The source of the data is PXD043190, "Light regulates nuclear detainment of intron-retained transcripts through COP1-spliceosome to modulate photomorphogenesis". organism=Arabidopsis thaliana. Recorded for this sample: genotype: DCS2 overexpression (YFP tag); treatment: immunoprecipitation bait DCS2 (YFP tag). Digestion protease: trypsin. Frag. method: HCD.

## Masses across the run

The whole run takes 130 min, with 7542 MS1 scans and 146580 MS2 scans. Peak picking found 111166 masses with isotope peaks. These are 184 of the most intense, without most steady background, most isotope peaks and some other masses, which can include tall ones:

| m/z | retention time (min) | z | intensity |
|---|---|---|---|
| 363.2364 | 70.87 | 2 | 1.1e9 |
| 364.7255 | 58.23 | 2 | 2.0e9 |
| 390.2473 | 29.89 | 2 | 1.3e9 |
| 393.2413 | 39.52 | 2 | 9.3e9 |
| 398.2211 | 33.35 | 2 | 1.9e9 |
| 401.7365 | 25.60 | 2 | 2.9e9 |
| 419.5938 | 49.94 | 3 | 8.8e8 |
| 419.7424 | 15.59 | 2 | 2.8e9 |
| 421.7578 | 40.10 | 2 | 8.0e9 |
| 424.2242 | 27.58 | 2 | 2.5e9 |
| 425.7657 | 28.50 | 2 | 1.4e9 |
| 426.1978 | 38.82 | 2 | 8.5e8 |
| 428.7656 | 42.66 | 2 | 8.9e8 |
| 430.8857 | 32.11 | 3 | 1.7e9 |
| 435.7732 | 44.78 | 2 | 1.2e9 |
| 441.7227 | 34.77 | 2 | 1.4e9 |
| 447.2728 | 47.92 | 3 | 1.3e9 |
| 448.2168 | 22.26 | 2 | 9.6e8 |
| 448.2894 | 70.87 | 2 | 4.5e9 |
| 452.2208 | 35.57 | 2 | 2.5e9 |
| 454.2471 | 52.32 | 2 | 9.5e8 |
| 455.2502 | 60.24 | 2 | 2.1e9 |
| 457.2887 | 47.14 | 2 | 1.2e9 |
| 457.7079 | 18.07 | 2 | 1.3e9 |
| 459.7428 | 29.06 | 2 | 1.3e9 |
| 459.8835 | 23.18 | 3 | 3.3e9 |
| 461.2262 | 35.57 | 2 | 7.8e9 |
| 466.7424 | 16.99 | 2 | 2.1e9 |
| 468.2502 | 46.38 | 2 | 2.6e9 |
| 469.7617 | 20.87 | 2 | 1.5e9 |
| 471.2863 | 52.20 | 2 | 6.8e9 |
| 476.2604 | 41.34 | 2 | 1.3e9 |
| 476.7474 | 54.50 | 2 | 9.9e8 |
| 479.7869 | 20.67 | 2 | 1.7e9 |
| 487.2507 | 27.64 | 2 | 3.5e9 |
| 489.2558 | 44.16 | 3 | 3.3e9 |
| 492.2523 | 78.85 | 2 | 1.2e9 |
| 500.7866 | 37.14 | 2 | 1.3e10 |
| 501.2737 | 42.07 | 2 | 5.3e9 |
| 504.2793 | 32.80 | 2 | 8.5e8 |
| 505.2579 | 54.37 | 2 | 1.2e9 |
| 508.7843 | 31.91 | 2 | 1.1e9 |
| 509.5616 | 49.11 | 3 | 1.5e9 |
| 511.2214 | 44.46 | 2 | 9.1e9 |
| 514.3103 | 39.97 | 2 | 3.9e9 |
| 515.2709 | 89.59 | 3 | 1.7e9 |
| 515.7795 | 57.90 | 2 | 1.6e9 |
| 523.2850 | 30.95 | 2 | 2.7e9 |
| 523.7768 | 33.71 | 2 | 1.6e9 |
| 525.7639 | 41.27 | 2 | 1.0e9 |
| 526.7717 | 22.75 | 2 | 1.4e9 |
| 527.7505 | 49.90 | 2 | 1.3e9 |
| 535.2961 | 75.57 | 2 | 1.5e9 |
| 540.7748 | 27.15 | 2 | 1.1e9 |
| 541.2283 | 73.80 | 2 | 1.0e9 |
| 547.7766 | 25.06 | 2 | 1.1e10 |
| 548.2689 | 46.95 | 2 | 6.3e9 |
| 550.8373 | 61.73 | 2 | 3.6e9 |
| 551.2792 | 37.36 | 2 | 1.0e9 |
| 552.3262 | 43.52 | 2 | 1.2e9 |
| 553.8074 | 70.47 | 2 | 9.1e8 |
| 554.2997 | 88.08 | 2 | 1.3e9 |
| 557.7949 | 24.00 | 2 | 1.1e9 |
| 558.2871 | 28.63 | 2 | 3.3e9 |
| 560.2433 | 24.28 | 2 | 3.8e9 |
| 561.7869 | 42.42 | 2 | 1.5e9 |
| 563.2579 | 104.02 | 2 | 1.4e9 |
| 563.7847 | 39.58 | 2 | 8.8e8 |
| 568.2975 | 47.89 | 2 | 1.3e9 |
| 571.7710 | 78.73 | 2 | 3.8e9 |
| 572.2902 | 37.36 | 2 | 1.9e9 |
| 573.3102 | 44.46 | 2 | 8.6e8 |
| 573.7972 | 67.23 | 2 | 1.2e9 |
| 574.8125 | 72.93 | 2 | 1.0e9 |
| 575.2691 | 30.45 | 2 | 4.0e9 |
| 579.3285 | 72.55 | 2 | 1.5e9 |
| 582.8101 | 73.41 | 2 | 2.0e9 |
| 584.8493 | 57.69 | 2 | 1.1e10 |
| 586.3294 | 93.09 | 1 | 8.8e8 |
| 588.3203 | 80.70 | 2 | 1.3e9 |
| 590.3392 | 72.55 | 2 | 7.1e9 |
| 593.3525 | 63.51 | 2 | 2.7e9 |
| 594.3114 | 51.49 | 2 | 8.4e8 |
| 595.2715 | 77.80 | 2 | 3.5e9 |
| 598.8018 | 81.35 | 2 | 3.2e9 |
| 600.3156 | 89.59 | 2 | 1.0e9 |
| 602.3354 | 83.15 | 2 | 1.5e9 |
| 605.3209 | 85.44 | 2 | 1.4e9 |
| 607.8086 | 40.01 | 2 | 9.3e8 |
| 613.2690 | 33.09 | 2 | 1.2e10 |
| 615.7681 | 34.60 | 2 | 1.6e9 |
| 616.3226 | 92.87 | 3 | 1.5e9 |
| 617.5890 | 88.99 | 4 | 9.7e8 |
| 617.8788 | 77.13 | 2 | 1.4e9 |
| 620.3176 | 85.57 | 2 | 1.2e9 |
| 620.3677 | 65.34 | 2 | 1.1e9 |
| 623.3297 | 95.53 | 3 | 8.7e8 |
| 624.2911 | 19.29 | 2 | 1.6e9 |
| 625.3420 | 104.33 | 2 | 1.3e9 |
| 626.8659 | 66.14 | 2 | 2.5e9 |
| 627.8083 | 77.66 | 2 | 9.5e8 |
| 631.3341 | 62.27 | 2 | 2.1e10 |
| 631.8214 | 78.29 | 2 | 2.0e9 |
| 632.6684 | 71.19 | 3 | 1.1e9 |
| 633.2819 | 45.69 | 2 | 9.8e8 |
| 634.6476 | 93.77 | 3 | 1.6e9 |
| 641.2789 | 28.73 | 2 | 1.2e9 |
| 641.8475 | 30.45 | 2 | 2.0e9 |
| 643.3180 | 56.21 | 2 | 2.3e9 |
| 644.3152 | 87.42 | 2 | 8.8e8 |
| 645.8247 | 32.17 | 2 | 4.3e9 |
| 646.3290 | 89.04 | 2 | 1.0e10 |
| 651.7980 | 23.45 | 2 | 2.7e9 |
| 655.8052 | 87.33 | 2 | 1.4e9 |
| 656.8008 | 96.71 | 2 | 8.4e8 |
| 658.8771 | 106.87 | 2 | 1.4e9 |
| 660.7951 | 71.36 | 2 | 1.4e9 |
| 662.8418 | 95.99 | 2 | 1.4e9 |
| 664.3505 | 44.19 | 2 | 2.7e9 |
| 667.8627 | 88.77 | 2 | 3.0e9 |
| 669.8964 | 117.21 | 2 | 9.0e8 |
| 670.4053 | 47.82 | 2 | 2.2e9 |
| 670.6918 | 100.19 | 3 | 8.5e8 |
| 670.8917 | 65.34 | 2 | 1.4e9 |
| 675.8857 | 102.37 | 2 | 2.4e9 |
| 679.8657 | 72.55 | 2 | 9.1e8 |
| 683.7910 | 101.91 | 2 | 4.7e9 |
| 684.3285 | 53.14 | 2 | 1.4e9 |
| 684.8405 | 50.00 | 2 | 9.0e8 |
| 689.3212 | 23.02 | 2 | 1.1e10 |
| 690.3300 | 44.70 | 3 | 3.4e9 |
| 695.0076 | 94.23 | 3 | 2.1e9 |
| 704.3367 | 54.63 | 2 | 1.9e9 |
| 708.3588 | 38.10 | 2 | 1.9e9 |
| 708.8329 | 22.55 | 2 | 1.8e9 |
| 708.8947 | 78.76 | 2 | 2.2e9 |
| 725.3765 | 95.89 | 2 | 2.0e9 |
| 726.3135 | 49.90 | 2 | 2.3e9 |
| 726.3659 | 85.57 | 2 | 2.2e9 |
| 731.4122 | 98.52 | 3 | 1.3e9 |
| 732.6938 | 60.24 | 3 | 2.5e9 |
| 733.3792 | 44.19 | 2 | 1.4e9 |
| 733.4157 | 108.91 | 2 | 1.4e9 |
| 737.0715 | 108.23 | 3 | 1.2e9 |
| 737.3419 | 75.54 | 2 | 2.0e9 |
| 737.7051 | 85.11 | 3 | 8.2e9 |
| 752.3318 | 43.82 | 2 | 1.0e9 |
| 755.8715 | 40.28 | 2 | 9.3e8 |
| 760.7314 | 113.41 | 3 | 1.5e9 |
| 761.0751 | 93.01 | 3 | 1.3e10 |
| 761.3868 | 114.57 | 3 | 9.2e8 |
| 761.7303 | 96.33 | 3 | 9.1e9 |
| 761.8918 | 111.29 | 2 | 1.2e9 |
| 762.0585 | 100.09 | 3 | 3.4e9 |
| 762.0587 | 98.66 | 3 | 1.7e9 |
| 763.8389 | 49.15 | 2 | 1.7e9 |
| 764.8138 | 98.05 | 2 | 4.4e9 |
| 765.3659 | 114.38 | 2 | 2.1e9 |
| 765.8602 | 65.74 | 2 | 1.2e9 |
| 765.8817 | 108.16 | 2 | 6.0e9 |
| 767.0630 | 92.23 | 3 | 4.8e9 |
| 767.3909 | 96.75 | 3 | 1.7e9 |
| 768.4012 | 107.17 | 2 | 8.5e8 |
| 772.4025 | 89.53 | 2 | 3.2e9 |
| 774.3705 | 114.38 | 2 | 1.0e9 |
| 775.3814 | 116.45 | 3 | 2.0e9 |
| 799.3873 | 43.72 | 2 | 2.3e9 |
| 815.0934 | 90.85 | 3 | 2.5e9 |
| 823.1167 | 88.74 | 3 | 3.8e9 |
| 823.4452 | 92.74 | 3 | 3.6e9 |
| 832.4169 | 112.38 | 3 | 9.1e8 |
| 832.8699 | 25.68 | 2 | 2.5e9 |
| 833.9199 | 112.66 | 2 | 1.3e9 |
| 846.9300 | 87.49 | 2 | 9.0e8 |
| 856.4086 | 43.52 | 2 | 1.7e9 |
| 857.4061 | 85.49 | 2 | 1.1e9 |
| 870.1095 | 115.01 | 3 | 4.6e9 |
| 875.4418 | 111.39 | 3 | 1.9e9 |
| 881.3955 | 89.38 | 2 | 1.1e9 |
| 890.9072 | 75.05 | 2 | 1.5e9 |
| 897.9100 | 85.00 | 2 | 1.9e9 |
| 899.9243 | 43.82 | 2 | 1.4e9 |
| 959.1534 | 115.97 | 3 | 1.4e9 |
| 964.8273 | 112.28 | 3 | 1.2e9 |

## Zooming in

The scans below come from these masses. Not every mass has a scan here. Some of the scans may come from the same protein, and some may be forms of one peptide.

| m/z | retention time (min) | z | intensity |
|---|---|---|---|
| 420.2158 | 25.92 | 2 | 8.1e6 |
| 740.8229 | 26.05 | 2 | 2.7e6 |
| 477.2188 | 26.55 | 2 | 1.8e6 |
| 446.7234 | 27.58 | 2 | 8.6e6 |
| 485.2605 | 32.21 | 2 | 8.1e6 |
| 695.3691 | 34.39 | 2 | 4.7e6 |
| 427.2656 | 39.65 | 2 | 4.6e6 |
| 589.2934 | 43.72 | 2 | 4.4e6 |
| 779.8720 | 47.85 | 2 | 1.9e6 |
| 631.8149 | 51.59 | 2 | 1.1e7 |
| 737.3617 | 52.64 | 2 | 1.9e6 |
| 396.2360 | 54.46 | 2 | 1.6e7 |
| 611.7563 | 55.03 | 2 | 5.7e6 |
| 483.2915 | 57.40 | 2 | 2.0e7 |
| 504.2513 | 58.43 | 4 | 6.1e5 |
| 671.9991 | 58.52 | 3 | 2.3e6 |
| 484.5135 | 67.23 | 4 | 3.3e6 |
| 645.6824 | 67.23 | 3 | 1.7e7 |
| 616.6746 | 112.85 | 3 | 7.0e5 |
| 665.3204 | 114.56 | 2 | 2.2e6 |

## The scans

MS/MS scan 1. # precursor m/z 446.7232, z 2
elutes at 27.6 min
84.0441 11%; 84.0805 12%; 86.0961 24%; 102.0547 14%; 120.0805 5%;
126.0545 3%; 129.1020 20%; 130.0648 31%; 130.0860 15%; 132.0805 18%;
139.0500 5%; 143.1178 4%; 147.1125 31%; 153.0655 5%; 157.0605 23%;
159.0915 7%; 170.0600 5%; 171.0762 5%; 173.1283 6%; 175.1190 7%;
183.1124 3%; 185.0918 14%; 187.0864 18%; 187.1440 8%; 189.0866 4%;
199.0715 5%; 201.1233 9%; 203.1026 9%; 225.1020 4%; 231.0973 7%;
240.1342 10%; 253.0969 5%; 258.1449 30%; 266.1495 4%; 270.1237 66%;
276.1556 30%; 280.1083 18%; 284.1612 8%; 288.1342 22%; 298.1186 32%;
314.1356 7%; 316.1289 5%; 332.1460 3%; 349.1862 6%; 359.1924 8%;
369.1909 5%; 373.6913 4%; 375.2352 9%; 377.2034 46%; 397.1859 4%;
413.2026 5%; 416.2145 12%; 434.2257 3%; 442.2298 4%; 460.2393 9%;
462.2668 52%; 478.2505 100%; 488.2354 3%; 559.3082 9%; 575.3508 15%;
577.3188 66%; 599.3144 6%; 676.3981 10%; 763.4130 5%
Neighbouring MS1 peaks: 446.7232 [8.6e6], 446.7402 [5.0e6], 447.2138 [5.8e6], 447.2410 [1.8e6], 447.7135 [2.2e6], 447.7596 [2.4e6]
Match: EWVTTEK
Confidence: confident, 99%
Source protein: 24-methylenesterol C-methyltransferase 2 (SMT2, Q39227) (or a close relative)
Labelled peaks: y4 (478.25), y5 (577.32), y3 (377.20), b2-H2O (298.12), y1 (147.11), y2 (276.16), y2-H2O (258.14), a2 (288.13), y1-H2O (129.10), y1-NH3 (130.09), int TT-H2O (185.09), a1 (102.05), imm K-NH3 (84.08), imm E-H2O (84.04), int VT (201.12), y5-H2O (559.31), int TT (203.10), y4-H2O (460.24), y3-H2O (359.19), imm W (159.09), int TTE-H2O (314.14), int TE (231.10), int VT-CO (173.13), b2 (316.13), b3-H2O (397.19), y6-NH3²⁺ (373.69), int VT-H2O (183.11), int TTE (332.15)

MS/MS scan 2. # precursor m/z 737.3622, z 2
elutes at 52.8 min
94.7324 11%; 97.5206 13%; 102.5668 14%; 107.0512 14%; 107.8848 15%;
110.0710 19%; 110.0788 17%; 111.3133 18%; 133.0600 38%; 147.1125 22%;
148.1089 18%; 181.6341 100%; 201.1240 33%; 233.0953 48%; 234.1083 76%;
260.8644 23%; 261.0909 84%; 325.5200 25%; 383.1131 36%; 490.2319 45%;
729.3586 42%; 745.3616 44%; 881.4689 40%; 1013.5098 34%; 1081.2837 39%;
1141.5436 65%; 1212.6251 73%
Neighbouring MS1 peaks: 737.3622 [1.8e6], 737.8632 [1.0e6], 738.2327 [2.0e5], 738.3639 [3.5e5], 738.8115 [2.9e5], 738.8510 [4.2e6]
Match: MEVTQRPPMAVTN
Confidence: confident, 99%
Source protein: AP-1 complex subunit mu-2 (AP1M2, O22715) (or a close relative)
Labelled peaks: b2 (261.09), y2 (234.11), b10 (1141.54), a2 (233.10), b6 (745.36), y7 (729.36), y1 (133.06), y9 (1013.51), int VT (201.12)

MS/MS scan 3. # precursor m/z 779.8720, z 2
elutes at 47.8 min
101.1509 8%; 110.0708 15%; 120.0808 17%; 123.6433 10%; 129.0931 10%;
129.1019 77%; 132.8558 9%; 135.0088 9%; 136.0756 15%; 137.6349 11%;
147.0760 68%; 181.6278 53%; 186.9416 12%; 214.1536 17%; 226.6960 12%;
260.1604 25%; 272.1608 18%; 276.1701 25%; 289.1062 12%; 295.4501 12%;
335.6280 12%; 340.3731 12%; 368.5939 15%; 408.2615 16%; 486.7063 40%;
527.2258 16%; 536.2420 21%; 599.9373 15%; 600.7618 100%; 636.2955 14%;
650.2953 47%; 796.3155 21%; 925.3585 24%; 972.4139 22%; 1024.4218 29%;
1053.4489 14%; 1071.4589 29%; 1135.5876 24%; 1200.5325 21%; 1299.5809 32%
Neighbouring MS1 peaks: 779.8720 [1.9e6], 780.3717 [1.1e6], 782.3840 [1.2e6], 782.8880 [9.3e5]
Match: FKAEDDEHVEVIQ
Confidence: probable, 95%
Source protein: 24-methylenesterol C-methyltransferase 2 (SMT2, Q39227)
Labelled peaks: b10²⁺ (600.76), y1 (147.08), b11²⁺ (650.30), b8²⁺ (486.71), b11 (1299.58), b9 (1071.46), b2 (276.17), y2 (260.16), b8 (972.41), b9²⁺ (536.24), b10 (1200.53), imm F (120.08), imm H (110.07), b9-H2O (1053.45)

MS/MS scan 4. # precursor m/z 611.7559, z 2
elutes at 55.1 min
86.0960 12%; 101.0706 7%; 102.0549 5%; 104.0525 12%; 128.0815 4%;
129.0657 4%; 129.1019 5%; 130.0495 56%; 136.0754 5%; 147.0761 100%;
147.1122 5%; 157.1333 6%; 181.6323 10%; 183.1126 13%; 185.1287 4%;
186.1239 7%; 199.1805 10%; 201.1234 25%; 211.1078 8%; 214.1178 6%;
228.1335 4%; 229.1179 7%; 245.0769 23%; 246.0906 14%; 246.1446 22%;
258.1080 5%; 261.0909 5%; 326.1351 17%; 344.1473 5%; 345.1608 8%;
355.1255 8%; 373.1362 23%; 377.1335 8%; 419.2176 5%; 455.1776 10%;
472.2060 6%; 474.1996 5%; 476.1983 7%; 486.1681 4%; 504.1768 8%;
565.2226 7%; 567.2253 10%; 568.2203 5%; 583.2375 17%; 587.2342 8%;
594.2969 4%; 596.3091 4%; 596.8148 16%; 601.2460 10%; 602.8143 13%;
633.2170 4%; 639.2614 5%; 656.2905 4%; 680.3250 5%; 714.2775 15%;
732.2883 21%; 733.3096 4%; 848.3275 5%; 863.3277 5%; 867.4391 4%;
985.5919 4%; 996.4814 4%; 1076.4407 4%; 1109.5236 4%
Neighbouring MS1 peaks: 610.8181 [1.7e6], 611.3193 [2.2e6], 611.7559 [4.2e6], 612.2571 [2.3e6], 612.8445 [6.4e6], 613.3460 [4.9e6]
Match: EVDEQMMNVQ
Confidence: confident, 99%
Source protein: Tubulin beta-9 chain (TUBB9, P29517)
Labelled peaks: y1 (147.08), y1-NH3 (130.05), a2 (201.12), int DEQ (373.14), int DE (245.08), y2 (246.14), b6 (732.29), b5-H2O (583.24), b3-H2O (326.14), b6-H2O (714.28), int MN (246.09), imm M (104.05), b5 (601.25), b4-H2O (455.18), b2-H2O (211.11), int DEQ-H2O (355.13), int MMN (377.13), int DEQM (504.18), int MNV (345.16), imm Q (101.07), int MMNV (476.20), int NV-CO (186.12), b2 (229.12), int NV (214.12), int VDEQ (472.21), b3 (344.15), a1 (102.05), int EQ (258.11), b7 (863.33), y4-NH3 (474.20), y1-H2O (129.07), b9 (1076.44), y2-H2O (228.13), y6-NH3 (733.31)

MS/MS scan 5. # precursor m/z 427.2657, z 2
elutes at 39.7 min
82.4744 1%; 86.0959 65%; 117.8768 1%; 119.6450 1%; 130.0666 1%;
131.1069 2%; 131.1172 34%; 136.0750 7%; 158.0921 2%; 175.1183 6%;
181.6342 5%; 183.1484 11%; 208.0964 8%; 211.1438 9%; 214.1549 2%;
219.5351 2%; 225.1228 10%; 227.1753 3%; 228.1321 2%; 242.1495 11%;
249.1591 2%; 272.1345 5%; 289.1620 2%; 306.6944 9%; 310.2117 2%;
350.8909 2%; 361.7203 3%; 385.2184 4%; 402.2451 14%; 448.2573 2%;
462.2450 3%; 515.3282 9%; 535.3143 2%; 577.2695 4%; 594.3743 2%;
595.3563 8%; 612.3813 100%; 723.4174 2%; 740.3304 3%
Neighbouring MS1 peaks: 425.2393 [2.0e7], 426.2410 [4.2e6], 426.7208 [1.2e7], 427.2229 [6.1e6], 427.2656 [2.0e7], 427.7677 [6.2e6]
Match: LQPLLNR
Confidence: confident, 98%
Source protein: Uncharacterized oxidoreductase At1g06690, chloroplastic (At1g06690, Q94A68)
Labelled peaks: y5 (612.38), imm L/I (86.10), y3 (402.25), int PL-CO (183.15), b2 (242.15), b2-NH3 (225.12), y4 (515.33), y5²⁺ (306.69), int PL (211.14), y5-NH3 (595.36), y1 (175.12), y2-NH3 (272.13), y3-NH3 (385.22), int LL (227.18), y2 (289.16), y1-NH3 (158.09), a2 (214.15), y6-NH3 (723.42), int LN (228.13)

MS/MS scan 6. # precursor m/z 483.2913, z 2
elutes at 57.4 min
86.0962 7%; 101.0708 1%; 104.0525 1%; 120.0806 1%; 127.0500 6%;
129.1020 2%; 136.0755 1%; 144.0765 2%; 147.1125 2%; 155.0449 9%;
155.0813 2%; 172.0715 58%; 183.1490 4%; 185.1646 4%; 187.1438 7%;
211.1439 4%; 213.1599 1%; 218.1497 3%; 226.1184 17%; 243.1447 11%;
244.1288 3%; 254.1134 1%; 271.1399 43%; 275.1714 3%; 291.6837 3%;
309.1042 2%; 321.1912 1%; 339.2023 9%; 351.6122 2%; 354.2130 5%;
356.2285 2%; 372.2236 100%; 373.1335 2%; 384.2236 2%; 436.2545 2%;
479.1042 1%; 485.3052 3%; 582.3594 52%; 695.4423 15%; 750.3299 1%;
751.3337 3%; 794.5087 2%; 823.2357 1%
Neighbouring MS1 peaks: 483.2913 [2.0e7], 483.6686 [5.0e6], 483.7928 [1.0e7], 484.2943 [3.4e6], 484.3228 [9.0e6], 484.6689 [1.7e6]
Match: GNVIPIPGAK
Confidence: confident, 99%
Source protein: Uncharacterized oxidoreductase At1g06690, chloroplastic (At1g06690, Q94A68)
Labelled peaks: y4 (372.22), b2 (172.07), y6 (582.36), b3 (271.14), int PGA (226.12), y7 (695.44), a3 (243.14), int IPGA (339.20), b2-NH3 (155.04), imm L/I (86.10), y4-H2O (354.21), int IP (211.14), int IP-CO (183.15), int VI-CO (185.16), y3 (275.17), y5 (485.31), y6²⁺ (291.68), y2 (218.15), int PIPGA (436.25), y8 (794.51), y1-H2O (129.10), y1 (147.11), a2 (144.08), b4 (384.22), int PG (155.08), a4 (356.23), b3-NH3 (254.11), int VI (213.16)

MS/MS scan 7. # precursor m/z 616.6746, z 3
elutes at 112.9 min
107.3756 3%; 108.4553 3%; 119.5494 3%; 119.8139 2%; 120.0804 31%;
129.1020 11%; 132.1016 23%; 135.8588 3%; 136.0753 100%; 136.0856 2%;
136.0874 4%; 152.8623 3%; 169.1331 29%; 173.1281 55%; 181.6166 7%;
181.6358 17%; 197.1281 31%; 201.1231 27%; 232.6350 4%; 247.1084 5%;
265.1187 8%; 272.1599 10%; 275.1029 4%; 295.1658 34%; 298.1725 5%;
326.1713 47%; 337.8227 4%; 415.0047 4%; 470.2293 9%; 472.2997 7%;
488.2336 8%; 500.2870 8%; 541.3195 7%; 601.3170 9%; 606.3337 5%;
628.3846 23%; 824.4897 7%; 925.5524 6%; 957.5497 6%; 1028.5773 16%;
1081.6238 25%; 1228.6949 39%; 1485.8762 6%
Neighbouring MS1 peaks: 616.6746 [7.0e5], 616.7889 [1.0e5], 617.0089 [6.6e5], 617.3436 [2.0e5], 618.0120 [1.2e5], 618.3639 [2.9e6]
Match: SLASEIKPVVGFPVEYL
Confidence: confident, 99%
Source protein: Uncharacterized oxidoreductase At1g06690, chloroplastic (At1g06690, Q94A68)
Labelled peaks: imm Y (136.08), a2 (173.13), int PVE (326.17), b12 (1228.69), y2 (295.17), imm F (120.08), int PV (197.13), int PV-CO (169.13), b2 (201.12), b11 (1081.62), y1 (132.10), b3 (272.16), b6 (601.32), b5-H2O (470.23), int PVVGF (500.29), b5 (488.23), b11²⁺ (541.32), b12-NH3²⁺ (606.33)

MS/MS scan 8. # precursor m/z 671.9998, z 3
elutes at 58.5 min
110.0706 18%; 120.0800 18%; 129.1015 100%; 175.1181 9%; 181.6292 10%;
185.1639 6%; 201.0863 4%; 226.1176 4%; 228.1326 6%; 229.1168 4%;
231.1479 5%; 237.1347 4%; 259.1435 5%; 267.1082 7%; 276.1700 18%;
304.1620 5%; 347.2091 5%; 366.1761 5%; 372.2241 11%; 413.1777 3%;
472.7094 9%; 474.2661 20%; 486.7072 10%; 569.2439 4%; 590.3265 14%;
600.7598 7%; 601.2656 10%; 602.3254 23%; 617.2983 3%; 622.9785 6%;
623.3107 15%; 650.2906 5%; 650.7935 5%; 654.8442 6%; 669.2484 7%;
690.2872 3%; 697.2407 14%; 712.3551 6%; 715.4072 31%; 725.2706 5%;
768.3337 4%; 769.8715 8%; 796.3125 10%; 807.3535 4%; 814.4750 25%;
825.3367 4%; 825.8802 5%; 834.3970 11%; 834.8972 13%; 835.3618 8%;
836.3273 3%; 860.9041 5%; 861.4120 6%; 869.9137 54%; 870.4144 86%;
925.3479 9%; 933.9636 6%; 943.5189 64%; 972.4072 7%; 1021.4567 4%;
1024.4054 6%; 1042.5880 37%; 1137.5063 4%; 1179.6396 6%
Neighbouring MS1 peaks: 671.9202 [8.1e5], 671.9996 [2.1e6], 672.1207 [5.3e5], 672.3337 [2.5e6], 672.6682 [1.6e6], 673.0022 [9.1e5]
Relative to scan 3, this peptide measures about 455.25 Da heavier. Recurring here: that scan's b2, b8, b8²⁺, b10²⁺ and b11²⁺. Moved by the same mass: that scan's y1 to 602.33 (y5 here), y2 to 715.41 (y6 here).
Match: FKAEDDEHVEVIQGIER
Confidence: confident, 99%
Source protein: 24-methylenesterol C-methyltransferase 2 (SMT2, Q39227)
Labelled peaks: y15²⁺ isotope (870.41), y8 (943.52), y15²⁺ (869.91), y9 (1042.59), y6 (715.41), y7 (814.48), y5 (602.33), y4 (474.27), imm F (120.08), imm H (110.07), b2 (276.17), y10²⁺ (590.33), y14²⁺ isotope (834.90), y14²⁺ (834.40), b10²⁺ isotope (601.27), b8²⁺ (486.71), y1 (175.12), y13²⁺ (769.87), b8 (972.41), b10²⁺ (600.76), int EH (267.11), y15-NH3²⁺ (861.41), y16³⁺ (622.98), y10 (1179.64), y12²⁺ (712.36), y11²⁺ (654.84), y16²⁺ (933.96), b11²⁺ isotope (650.79), int EHV (366.18), y14-NH3²⁺ (825.88), b2-NH3 (259.14), b11²⁺ (650.29), b3 (347.21), y2 (304.16), y15-H2O²⁺ (860.90), int VE (229.12), int HV (237.13), int AE (201.09)

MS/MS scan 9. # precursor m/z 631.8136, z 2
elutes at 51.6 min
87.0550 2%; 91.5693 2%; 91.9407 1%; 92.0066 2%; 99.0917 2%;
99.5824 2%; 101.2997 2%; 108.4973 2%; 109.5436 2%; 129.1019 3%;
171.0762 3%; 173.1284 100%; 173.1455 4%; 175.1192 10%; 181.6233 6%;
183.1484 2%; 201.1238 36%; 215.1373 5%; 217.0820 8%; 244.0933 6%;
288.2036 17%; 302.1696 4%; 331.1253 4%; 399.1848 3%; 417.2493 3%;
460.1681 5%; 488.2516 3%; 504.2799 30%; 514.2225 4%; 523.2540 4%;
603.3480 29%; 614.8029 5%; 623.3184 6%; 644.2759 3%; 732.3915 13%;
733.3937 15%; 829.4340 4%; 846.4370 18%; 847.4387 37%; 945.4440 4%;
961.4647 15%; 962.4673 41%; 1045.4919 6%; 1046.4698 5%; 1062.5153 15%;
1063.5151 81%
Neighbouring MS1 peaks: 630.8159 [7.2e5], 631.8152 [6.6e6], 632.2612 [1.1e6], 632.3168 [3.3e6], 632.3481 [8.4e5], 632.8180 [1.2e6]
Match: SLTDNEVSELR
Confidence: confident, 99%
Source protein: Uncharacterized oxidoreductase At1g06690, chloroplastic (At1g06690, Q94A68)
Labelled peaks: a2 (173.13), b2 (201.12), y4 (504.28), y5 (603.35), y7 (846.44), y2 (288.20), y9 (1062.52), y8 (961.46), y6 (732.39), y1 (175.12), int TD (217.08), int NE (244.09), y9-NH3 (1045.49), int TDNE (460.17), b3 (302.17), b5-NH3 (514.22), int TDN (331.13), y3 (417.25), b4-H2O (399.18), imm N (87.06)

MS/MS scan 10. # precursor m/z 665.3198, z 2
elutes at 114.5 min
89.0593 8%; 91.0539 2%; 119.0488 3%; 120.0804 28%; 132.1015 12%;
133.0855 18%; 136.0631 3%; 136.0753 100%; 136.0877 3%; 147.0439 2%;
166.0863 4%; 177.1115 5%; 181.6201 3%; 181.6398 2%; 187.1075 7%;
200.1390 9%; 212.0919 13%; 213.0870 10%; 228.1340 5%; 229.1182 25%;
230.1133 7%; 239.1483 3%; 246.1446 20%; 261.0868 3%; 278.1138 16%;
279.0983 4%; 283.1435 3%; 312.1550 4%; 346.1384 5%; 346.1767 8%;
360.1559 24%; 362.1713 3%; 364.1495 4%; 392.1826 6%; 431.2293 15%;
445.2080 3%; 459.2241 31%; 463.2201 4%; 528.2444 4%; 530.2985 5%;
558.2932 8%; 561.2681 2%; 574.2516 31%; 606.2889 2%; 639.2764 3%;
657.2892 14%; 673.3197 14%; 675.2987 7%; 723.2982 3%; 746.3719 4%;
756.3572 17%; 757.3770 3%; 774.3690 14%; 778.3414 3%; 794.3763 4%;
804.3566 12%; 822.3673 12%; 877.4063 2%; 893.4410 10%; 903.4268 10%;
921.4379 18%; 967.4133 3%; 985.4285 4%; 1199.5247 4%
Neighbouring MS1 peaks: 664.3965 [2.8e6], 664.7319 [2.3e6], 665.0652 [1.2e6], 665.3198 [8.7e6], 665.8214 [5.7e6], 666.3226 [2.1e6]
Match: VPDFVDTFYNL
Confidence: confident, 99%
Source protein: 24-methylenesterol C-methyltransferase 2 (SMT2, Q39227) (or a close relative)
Labelled peaks: imm Y (136.08), int PDFVD (574.25), b4 (459.22), imm F (120.08), y2-NH3 (229.12), int PDF (360.16), y2 (246.14), b8 (921.44), b7-H2O (756.36), int YN (278.11), a4 (431.23), b7 (774.37), b6 (673.32), y1 (132.10), b8-H2O (903.43), int PD (213.09), a8 (893.44), b5 (558.29), int PDFVDT (675.30), y3-NH3 (392.18), a5 (530.30), int DTF-H2O (346.14), y2-H2O (228.13), a7 (746.37), int FVDT (463.22), int DTF (364.15), b3 (312.16), int DFV (362.17)

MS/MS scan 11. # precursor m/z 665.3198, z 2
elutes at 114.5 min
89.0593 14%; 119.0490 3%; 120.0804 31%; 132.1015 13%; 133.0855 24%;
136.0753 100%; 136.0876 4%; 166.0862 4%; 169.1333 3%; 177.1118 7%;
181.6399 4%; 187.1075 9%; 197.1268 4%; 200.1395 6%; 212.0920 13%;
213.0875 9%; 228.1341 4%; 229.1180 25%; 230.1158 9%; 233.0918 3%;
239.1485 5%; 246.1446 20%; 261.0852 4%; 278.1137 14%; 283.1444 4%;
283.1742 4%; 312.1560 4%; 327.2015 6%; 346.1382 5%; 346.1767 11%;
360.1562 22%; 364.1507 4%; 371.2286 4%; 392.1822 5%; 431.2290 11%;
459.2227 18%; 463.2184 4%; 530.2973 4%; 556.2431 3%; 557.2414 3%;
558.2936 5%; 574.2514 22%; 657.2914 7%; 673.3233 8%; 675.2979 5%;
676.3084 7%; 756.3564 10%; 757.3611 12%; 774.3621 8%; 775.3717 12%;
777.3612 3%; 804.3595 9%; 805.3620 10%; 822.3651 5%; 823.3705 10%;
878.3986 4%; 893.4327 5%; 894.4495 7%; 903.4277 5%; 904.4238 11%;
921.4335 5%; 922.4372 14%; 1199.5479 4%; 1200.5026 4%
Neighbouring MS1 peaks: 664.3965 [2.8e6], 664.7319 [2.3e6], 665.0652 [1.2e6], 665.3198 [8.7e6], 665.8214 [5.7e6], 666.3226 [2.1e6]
The same precursor as scan 10 and at about the same time. Recurring here: scan 10's b3, b4, b5, b6, b7, b8, y1 and y2.
Match: VPDFVDTFYNL
Confidence: confident, 99%
Source protein: 24-methylenesterol C-methyltransferase 2 (SMT2, Q39227) (or a close relative)
Labelled peaks: imm Y (136.08), imm F (120.08), y2-NH3 (229.12), int PDFVD (574.25), int PDF (360.16), y2 (246.14), b4 (459.22), int YN (278.11), y1 (132.10), a4 (431.23), b7-H2O (756.36), int PD (213.09), b7 (774.36), b6 (673.32), b5 (558.29), b8-H2O (903.43), int DTF-H2O (346.14), a8 (893.43), b8 (921.43), int PDFVDT (675.30), y3-NH3 (392.18), a5 (530.30), b3 (312.16), int FVDT (463.22), int DTF (364.15), y2-H2O (228.13), b2 (197.13), a2 (169.13)

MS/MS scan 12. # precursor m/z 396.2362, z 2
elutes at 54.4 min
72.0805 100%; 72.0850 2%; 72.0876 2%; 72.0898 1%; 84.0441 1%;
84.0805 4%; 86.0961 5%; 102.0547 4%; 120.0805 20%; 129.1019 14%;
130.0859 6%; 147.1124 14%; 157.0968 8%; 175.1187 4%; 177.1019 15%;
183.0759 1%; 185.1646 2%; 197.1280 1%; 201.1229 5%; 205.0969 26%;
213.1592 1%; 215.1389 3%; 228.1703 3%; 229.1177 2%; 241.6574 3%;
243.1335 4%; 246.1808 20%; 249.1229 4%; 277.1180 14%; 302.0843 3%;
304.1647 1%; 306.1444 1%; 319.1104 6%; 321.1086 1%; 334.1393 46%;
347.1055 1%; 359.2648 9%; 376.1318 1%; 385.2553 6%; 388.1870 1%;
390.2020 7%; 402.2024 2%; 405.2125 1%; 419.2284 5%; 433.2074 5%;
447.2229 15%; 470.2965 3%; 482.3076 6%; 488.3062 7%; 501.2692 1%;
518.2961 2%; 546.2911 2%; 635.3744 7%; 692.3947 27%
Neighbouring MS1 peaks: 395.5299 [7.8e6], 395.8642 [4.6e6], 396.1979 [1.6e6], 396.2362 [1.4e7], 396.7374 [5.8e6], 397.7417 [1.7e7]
Match: VGFEIVK
Confidence: confident, 99%
Source protein: 24-methylenesterol C-methyltransferase 2 (SMT2, Q39227)
Labelled peaks: imm V (72.08), int GFE (334.14), y6 (692.39), int GF (205.10), y2 (246.18), imm F (120.08), int GF-CO (177.10), int GFEI (447.22), a2 (129.10), int FE (277.12), y1 (147.11), y3 (359.26), b2 (157.10), y4 (488.31), y5 (635.37), int FEI (390.20), y1-NH3 (130.09), b4 (433.21), imm L/I (86.10), int EI (243.13), imm K-NH3 (84.08), int FE-CO (249.12), imm E (102.05), int EI-CO (215.14), y4-H2O (470.30), y2-H2O (228.17), int IV-CO (185.16), a5 (518.30), b5 (546.29), a4 (405.21), b3 (304.16), int IV (213.16), imm E-H2O (84.04)

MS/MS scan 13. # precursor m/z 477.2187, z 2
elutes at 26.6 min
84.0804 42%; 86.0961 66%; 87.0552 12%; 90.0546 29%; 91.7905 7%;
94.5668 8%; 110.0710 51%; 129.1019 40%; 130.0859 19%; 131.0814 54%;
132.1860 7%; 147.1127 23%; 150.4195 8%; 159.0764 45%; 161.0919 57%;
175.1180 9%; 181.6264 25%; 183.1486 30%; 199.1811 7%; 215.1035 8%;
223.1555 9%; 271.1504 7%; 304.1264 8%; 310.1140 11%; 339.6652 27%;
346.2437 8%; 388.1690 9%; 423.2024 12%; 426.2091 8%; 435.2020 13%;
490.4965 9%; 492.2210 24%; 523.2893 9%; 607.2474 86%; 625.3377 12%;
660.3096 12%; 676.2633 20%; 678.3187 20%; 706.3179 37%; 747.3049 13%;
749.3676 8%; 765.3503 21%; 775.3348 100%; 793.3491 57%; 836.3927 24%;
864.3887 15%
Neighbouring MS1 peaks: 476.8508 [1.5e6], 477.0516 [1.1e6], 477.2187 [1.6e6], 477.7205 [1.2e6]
Match: DYRGDVSAA
Confidence: confident, 99%
Source protein: AP-1 complex subunit mu-2 (AP1M2, O22715)
Labelled peaks: b7-H2O (775.33), b5 (607.25), y2 (161.09), b7 (793.35), b6 (706.32), y1 (90.05), b4 (492.22), a8 (836.39), a7 (765.35), a6 (678.32), b8 (864.39), b3 (435.20), b7-H2O²⁺ (388.17), b5²⁺ (304.13)

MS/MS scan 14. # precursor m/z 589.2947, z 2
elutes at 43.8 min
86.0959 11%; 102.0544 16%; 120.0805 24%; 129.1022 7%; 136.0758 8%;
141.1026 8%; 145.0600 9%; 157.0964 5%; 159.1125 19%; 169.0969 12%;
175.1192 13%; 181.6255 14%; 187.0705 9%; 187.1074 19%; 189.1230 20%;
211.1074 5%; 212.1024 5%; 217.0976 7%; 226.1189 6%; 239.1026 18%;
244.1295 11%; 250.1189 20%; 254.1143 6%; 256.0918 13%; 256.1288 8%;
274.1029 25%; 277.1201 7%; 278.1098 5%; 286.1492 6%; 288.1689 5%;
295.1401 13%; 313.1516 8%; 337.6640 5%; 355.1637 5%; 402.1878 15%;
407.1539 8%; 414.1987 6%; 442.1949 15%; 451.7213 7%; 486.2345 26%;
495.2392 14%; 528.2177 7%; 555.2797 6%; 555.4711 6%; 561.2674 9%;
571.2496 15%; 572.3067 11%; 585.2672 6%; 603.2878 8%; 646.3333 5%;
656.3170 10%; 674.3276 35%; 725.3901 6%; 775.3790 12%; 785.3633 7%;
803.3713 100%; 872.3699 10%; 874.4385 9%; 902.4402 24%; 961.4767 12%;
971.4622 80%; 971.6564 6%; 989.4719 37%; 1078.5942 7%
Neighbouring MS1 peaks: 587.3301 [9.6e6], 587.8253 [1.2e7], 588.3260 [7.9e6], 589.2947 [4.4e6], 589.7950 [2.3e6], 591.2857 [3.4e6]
Match: ERYPGAEVSVA
Confidence: confident, 99%
Source protein: Uncharacterized oxidoreductase At1g06690, chloroplastic (At1g06690, Q94A68)
Labelled peaks: b7 (803.37), b9-H2O (971.46), b9 (989.47), b6 (674.33), b9-H2O²⁺ (486.23), b8 (902.44), y2 (189.12), int VS (187.11), int VS-CO (159.11), a1 (102.05), b7²⁺ (402.19), b9²⁺ (495.24), int VS-H2O (169.10), a9 (961.48), b6-H2O (656.32), y9-H2O (874.44), imm Y (136.08), b5 (603.29), b8²⁺ (451.72), b7-H2O (785.36), int PGA (226.12), b5-H2O (585.27), b2 (286.15), b6²⁺ (337.66), a6 (646.33), int PGAE (355.16)

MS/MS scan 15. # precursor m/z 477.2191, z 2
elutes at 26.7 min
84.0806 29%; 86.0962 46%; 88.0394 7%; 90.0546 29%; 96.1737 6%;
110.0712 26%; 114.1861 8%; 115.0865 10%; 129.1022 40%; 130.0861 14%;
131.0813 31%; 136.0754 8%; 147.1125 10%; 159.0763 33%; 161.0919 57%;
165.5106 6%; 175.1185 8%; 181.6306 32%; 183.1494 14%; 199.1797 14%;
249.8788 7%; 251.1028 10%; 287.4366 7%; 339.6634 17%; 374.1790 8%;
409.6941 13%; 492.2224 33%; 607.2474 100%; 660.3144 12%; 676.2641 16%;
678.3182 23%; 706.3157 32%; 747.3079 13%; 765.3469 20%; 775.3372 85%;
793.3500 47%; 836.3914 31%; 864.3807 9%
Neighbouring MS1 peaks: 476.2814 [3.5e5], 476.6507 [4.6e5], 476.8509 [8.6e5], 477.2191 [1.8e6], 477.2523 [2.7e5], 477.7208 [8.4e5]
The same precursor as scan 13 and at about the same time. Recurring here: that scan's b4, b5, b6, b7, b8, y1 and y2.
Match: DYRGDVSAA
Confidence: confident, 99%
Source protein: AP-1 complex subunit mu-2 (AP1M2, O22715)
Labelled peaks: b5 (607.25), b7-H2O (775.34), y2 (161.09), b7 (793.35), b4 (492.22), int SA (159.08), b6 (706.32), int SA-CO (131.08), a8 (836.39), y1 (90.05), a6 (678.32), a2 (251.10), b8 (864.38), imm Y (136.08), a1 (88.04)

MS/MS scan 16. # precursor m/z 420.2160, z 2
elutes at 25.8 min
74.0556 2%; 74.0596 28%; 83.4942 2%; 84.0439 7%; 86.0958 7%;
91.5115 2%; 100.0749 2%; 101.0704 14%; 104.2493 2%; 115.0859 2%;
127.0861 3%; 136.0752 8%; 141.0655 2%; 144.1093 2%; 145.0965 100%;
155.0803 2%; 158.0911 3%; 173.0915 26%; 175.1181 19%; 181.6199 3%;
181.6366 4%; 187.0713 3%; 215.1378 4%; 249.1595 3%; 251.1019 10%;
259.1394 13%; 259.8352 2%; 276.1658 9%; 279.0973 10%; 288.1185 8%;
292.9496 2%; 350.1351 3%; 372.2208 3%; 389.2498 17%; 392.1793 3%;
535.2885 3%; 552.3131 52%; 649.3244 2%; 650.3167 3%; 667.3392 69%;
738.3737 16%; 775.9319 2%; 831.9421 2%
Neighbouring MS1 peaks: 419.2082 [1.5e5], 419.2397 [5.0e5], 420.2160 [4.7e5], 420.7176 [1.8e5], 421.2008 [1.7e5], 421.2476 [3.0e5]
Match: TADYLTR
Confidence: confident, 99%
Source protein: 24-methylenesterol C-methyltransferase 2 (SMT2, Q39227) (or a close relative)
Labelled peaks: a2 (145.10), y5 (667.34), y4 (552.31), a1 (74.06), b2 (173.09), y1 (175.12), y3 (389.25), y6 (738.37), y2-NH3 (259.14), int DY-CO (251.10), int DY (279.10), y2 (276.17), b3 (288.12), imm Y (136.08), imm L/I (86.10), int LT (215.14), int ADY (350.14), y3-NH3 (372.22), y4-NH3 (535.29), y1-NH3 (158.09), y5-NH3 (650.32), int DYL (392.18), int AD (187.07), b2-H2O (155.08), y5-H2O (649.32)

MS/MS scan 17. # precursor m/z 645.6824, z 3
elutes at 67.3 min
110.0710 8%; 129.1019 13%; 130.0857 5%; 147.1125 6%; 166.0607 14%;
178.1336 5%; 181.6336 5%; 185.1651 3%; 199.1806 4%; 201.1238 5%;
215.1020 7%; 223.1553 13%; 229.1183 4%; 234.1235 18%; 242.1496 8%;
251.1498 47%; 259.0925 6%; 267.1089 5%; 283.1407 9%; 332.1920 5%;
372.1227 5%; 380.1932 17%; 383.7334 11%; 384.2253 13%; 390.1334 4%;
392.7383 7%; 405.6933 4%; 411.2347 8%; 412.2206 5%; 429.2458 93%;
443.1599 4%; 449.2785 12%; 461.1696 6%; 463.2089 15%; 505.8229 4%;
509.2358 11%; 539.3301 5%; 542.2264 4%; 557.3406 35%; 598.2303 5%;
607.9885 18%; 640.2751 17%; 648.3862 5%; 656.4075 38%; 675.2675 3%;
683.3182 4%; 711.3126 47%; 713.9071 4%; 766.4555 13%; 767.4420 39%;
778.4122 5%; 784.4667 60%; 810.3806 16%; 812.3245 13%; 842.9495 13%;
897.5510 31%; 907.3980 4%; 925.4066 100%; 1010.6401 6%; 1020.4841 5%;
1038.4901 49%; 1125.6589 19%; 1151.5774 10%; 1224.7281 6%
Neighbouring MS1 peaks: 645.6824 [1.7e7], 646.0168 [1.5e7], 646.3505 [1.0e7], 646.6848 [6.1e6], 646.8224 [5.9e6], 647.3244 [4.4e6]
Match: LHEEMAVDLIQVKPGQK
Confidence: confident, 99%
Source protein: 24-methylenesterol C-methyltransferase 2 (SMT2, Q39227)
Labelled peaks: b8 (925.41), y4 (429.25), y7 (784.47), b9 (1038.49), b6 (711.31), b2 (251.15), y7-NH3 (767.44), y6 (656.41), y5 (557.34), y8 (897.55), y10 (1125.66), y16³⁺ (607.99), b5 (640.28), b3 (380.19), b7 (810.38), b8²⁺ (463.21), y1-H2O (129.10), y15²⁺ (842.95), y7-NH3²⁺ (384.23), a2 (223.16), y8²⁺ (449.28), b4 (509.24), b10 (1151.58), int PGQ (283.14), imm H (110.07), int IQ (242.15), y4-H2O (411.23), int VD (215.10), y7²⁺ (392.74), y11 (1224.73), int EE (259.09), int EEMA (461.17), y9 (1010.64), y1 (147.11), int DL-CO (201.12), y12²⁺ (648.39), y3 (332.19), int EEM-H2O (372.12), int HE (267.11), y1-NH3 (130.09), y4-NH3 (412.22), b9-H2O (1020.48), y9²⁺ (505.82), y13²⁺ (713.91), b7²⁺ (405.69), int DL (229.12), b8-H2O (907.40), int EEM (390.13), a6 (683.32)

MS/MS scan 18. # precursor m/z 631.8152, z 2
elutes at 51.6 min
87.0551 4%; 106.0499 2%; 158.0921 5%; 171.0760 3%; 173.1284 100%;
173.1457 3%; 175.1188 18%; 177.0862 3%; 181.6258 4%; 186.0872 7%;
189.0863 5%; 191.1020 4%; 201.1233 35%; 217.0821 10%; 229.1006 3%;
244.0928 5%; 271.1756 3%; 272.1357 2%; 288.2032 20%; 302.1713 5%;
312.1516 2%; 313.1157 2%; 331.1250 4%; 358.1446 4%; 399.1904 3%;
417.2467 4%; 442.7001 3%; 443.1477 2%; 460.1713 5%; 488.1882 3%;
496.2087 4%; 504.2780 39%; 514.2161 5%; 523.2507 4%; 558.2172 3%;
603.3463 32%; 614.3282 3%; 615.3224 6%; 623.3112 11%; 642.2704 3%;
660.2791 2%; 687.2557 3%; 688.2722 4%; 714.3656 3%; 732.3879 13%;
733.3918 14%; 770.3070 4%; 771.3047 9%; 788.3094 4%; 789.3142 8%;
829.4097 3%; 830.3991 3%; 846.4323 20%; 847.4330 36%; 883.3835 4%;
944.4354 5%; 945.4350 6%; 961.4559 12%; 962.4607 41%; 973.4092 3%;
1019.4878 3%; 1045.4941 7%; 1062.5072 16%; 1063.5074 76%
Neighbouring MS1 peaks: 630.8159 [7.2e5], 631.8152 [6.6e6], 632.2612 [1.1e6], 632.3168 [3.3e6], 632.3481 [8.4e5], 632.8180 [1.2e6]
Same precursor as scan 9 and at about the same time. Recurring here: scan 9's y2, y3, y4, y5, y6, y7, y8 and y9.
Match: SLTDNEVSELR
Confidence: confident, 99%
Source protein: Uncharacterized oxidoreductase At1g06690, chloroplastic (At1g06690, Q94A68)
Labelled peaks: a2 (173.13), y4 (504.28), b2 (201.12), y5 (603.35), y2 (288.20), y7 (846.43), y1 (175.12), y9 (1062.51), y6 (732.39), y8 (961.46), int TD (217.08), b3 (302.17), b5-NH3 (514.22), int NE (244.09), int TDNE (460.17), y1-NH3 (158.09), int TD-CO (189.09), y8-NH3 (944.44), int TDN (331.13), y3 (417.25), imm N (87.06), b6-H2O (642.27), y2-NH3 (271.18), y7-NH3 (829.41), b4-H2O (399.19), b6 (660.28), int TDN-H2O (313.12)

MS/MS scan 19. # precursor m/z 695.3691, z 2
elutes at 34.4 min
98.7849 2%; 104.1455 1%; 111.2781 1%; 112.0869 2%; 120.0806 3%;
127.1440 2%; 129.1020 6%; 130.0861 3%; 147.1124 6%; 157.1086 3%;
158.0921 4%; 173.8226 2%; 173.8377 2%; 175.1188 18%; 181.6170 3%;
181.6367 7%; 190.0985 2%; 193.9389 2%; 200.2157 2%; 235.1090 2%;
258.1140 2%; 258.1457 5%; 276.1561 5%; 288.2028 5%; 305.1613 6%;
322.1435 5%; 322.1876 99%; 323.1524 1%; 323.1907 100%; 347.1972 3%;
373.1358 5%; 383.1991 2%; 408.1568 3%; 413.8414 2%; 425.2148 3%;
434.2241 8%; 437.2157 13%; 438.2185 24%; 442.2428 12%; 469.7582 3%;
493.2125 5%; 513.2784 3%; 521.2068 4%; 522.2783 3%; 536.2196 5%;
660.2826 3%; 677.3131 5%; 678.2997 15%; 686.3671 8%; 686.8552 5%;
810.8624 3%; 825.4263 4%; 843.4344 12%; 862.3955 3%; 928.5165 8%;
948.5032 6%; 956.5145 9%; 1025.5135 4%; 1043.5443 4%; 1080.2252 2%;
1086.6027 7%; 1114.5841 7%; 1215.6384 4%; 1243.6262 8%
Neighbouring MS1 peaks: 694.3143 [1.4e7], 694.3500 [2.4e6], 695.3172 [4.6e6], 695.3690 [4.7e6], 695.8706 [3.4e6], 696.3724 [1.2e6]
Match: RAVDLSGGSISAEK
Confidence: probable, 90%
Source protein: 24-methylenesterol C-methyltransferase 2 (SMT2, Q39227)
Labelled peaks: b4 (442.24), b9 (843.43), b10 (956.51), b13 (1243.63), y4 (434.22), a10 (928.52), p-H2O²⁺ (686.37), b12 (1114.58), y1-H2O (129.10), y1 (147.11), y10 (948.50), y2-H2O (258.15), y2 (276.16), p-NH3²⁺ (686.86), b11 (1043.54), y13-H2O (1215.64), b9-H2O (825.43), b11²⁺ (522.28), b10-H2O²⁺ (469.76), y1-NH3 (130.09), b4-NH3 (425.21), y3 (347.20), b11-H2O²⁺ (513.28), imm R-NH3 (112.09)

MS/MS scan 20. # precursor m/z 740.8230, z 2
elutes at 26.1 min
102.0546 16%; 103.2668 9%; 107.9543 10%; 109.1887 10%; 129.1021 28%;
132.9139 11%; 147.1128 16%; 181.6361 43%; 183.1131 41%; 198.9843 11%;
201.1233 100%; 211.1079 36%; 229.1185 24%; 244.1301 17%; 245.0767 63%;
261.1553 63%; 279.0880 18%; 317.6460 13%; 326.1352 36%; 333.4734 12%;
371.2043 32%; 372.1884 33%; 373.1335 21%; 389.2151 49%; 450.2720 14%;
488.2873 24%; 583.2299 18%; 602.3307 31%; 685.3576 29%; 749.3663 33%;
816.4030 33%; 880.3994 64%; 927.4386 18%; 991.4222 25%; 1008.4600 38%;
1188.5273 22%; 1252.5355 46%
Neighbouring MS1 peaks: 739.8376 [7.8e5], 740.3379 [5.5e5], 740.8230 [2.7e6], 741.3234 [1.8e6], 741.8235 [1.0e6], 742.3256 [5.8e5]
Match: EVDEQMM[Oxidation]NVQNK
Confidence: confident, 98%
Source protein: Tubulin beta-9 chain (TUBB9, P29517)
Labelled peaks: a2 (201.12), y7 (880.40), y2 (261.16), int DE (245.08), y3 (389.22), y10 (1252.54), y8 (1008.46), b2-H2O (211.11), b3-H2O (326.14), y7-CH4SO (816.40), y6 (749.37), y3-NH3 (372.19), y3-H2O (371.20), y5 (602.33), y1-H2O (129.10), y8-NH3 (991.42), y4 (488.29), b2 (229.12), y10-CH4SO (1188.53), int DEQ (373.13), b5-H2O (583.23), y2-NH3 (244.13), a1 (102.05), y1 (147.11)

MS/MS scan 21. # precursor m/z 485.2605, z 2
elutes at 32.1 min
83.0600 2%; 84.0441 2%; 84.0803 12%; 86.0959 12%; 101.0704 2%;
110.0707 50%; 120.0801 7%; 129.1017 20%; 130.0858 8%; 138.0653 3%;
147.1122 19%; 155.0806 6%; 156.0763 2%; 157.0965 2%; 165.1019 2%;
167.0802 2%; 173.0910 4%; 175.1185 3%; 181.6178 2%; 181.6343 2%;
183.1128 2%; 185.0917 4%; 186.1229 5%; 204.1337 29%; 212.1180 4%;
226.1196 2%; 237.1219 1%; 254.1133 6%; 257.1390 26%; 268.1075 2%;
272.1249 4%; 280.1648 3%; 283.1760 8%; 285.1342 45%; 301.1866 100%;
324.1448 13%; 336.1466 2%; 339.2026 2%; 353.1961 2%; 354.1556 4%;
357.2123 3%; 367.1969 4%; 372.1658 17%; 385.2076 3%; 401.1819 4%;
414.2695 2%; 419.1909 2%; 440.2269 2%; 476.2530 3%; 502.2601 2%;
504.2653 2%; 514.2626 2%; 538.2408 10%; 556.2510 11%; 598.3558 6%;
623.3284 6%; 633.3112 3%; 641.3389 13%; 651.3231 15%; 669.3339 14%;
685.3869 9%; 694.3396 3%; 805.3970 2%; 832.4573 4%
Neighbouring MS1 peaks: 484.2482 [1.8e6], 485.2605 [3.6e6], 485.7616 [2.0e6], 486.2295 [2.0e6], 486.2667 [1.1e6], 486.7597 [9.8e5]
Match: HFSPSIPGK
Confidence: confident, 99%
Source protein: 24-methylenesterol C-methyltransferase 2 (SMT2, Q39227)
Labelled peaks: y3 (301.19), imm H (110.07), b2 (285.13), y2 (204.13), a2 (257.14), y1-H2O (129.10), y1 (147.11), b3 (372.17), b6-H2O (651.32), b6 (669.33), a6 (641.34), imm K-NH3 (84.08), imm L/I (86.10), b5 (556.25), b5-H2O (538.24), y7 (685.39), y1-NH3 (130.09), y3-H2O (283.18), imm F (120.08), int PG (155.08), y6 (598.36), int SPS-H2O (254.11), y2-H2O (186.12), y8 (832.46), int SPS (272.12), int SP (185.09), b3-H2O (354.16), p-H2O²⁺ (476.25), int SPSI (385.21), y4 (414.27), int FSPS (419.19), int SP-H2O (167.08), b8-H2O (805.40), int SP-CO (157.10)

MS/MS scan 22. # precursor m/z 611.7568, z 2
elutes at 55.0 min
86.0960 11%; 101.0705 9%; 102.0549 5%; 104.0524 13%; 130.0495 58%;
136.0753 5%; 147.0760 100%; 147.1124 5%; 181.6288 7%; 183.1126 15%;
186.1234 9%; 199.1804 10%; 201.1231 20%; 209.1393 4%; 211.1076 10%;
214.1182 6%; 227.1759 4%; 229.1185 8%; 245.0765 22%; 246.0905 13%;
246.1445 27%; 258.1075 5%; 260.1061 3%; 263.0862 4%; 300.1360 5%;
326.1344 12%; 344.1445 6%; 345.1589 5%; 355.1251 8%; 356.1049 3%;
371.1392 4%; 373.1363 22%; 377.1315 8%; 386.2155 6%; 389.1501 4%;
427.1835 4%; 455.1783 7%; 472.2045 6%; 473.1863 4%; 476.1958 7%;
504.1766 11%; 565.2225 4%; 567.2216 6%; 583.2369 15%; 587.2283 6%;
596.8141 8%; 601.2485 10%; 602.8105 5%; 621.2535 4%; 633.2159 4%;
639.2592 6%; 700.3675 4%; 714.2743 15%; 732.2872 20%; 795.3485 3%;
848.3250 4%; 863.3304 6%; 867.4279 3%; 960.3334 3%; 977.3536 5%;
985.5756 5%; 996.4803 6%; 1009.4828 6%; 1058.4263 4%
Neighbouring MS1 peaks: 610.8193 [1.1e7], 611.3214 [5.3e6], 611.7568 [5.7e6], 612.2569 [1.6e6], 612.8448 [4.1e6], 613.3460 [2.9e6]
The same precursor as scan 4 and at about the same time. Shared peaks include scan 4's b2, b3, b5, b6, b7, y1 and y2.
Match: EVDEQMMNVQ
Confidence: confident, 99%
Source protein: Tubulin beta-9 chain (TUBB9, P29517)
Labelled peaks: y1 (147.08), y1-NH3 (130.05), y2 (246.14), int DE (245.08), int DEQ (373.14), b6 (732.29), a2 (201.12), b5-H2O (583.24), b6-H2O (714.27), imm M (104.05), int MN (246.09), b3-H2O (326.13), int DEQM (504.18), b5 (601.25), b2-H2O (211.11), int NV-CO (186.12), imm Q (101.07), int DEQ-H2O (355.13), int MMN (377.13), b2 (229.12), b4-H2O (455.18), int MMNV (476.20), b3 (344.14), int VDEQ (472.20), b7 (863.33), int NV (214.12), int EQ (258.11), a1 (102.05), int MNV (345.16), int EQM (389.15), int EQM-H2O (371.14), b4 (473.19), int MM (263.09), b9-H2O (1058.43), b8-NH3 (960.33), int QM (260.11)

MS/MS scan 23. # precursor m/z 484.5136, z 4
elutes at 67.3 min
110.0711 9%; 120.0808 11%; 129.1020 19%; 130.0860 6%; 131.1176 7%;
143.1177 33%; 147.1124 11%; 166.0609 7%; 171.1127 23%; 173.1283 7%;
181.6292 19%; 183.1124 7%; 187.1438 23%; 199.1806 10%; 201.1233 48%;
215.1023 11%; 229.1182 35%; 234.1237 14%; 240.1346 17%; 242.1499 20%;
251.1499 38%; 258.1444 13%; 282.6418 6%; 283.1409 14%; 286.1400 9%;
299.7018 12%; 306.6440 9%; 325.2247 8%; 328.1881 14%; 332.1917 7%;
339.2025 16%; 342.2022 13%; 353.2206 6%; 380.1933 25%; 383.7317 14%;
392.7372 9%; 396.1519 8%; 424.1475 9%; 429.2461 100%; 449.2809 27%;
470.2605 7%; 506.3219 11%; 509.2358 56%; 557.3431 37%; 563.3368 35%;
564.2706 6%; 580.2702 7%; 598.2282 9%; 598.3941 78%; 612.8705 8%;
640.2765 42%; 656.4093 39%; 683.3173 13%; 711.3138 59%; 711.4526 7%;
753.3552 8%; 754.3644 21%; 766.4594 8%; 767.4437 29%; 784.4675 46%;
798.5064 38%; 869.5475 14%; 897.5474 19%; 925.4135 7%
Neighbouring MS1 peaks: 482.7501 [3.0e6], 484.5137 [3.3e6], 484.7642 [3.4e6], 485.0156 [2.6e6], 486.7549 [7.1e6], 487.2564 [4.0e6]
The same neutral mass as scan 17, at another charge and at about the same time. Shared peaks include scan 17's y3, y4, y5, y6, y7, y7²⁺, y8 and y8²⁺.
Match: LHEEMAVDLIQVKPGQK
Confidence: confident, 99%
Source protein: 24-methylenesterol C-methyltransferase 2 (SMT2, Q39227)
Labelled peaks: y4 (429.25), b6 (711.31), b4 (509.24), int DL-CO (201.12), y7 (784.47), b5 (640.28), y6 (656.41), b2 (251.15), y5 (557.34), y10²⁺ (563.34), int DL (229.12), int AV-CO (143.12), y7-NH3 (767.44), y8²⁺ (449.28), b3 (380.19), int AV (171.11), int IQ (242.15), y1-H2O (129.10), y8 (897.55), int PGQ (283.14), int VDL (328.19), int DLI (342.20), a6 (683.32), y2-NH3 (258.14), int VD (215.10), y1 (147.11), int AVD (286.14), y7²⁺ (392.74), imm H (110.07), y11²⁺ (612.87), int VKP (325.22), int HEE (396.15), y3 (332.19), b8 (925.41), int DLIQ (470.26), y1-NH3 (130.09)

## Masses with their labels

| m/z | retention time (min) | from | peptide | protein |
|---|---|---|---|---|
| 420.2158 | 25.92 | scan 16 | TADYLTR | SMT2 (or a close relative) |
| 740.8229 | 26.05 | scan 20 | EVDEQMM[Oxidation]NVQNK | TUBB9 |
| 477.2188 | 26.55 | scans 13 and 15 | DYRGDVSAA | AP1M2 |
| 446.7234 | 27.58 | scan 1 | EWVTTEK | SMT2 (or a close relative) |
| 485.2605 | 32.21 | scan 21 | HFSPSIPGK | SMT2 |
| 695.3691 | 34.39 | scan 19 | RAVDLSGGSISAEK | SMT2 |
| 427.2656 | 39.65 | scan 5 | LQPLLNR | At1g06690 |
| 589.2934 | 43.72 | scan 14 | ERYPGAEVSVA | At1g06690 |
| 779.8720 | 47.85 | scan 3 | FKAEDDEHVEVIQ | SMT2 |
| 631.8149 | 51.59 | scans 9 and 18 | SLTDNEVSELR | At1g06690 |
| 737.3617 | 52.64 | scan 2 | MEVTQRPPMAVTN | AP1M2 (or a close relative) |
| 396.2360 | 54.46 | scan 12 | VGFEIVK | SMT2 |
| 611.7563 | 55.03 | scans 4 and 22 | EVDEQMMNVQ | TUBB9 |
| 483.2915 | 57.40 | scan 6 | GNVIPIPGAK | At1g06690 |
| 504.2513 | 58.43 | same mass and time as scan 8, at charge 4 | FKAEDDEHVEVIQGIER | SMT2 |
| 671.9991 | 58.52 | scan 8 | FKAEDDEHVEVIQGIER | SMT2 |
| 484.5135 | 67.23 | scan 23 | LHEEMAVDLIQVKPGQK | SMT2 |
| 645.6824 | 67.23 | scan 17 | LHEEMAVDLIQVKPGQK | SMT2 |
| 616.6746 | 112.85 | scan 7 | SLASEIKPVVGFPVEYL | At1g06690 |
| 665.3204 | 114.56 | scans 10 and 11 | VPDFVDTFYNL | SMT2 (or a close relative) |

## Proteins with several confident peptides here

- Scans 1, 3, 8, 10, 11, 12, 16, 17, 19, 21 and 23: 9 peptides of 24-methylenesterol C-methyltransferase 2 (SMT2, Q39227). These scans cover residues 33-46, 70-80, 94-102, 110-126, 228-251, 271-277 and 330-336 of its 361 residues. 3 of the peptides could also come from a close relative.
- Scans 2, 13 and 15: 2 peptides of AP-1 complex subunit mu-2 (AP1M2, O22715). These scans cover residues 22-30 and 145-157 of its 428 residues. 1 of the peptides could also come from a close relative.
- Scans 4, 20 and 22: 2 peptides of Tubulin beta-9 chain (TUBB9, P29517). These scans cover residues 325-336 of its 444 residues.
- Scans 5, 6, 7, 9, 14 and 18: 5 peptides of Uncharacterized oxidoreductase At1g06690, chloroplastic (At1g06690, Q94A68). These scans cover residues 132-142, 296-302, 326-335 and 350-377 of its 377 residues.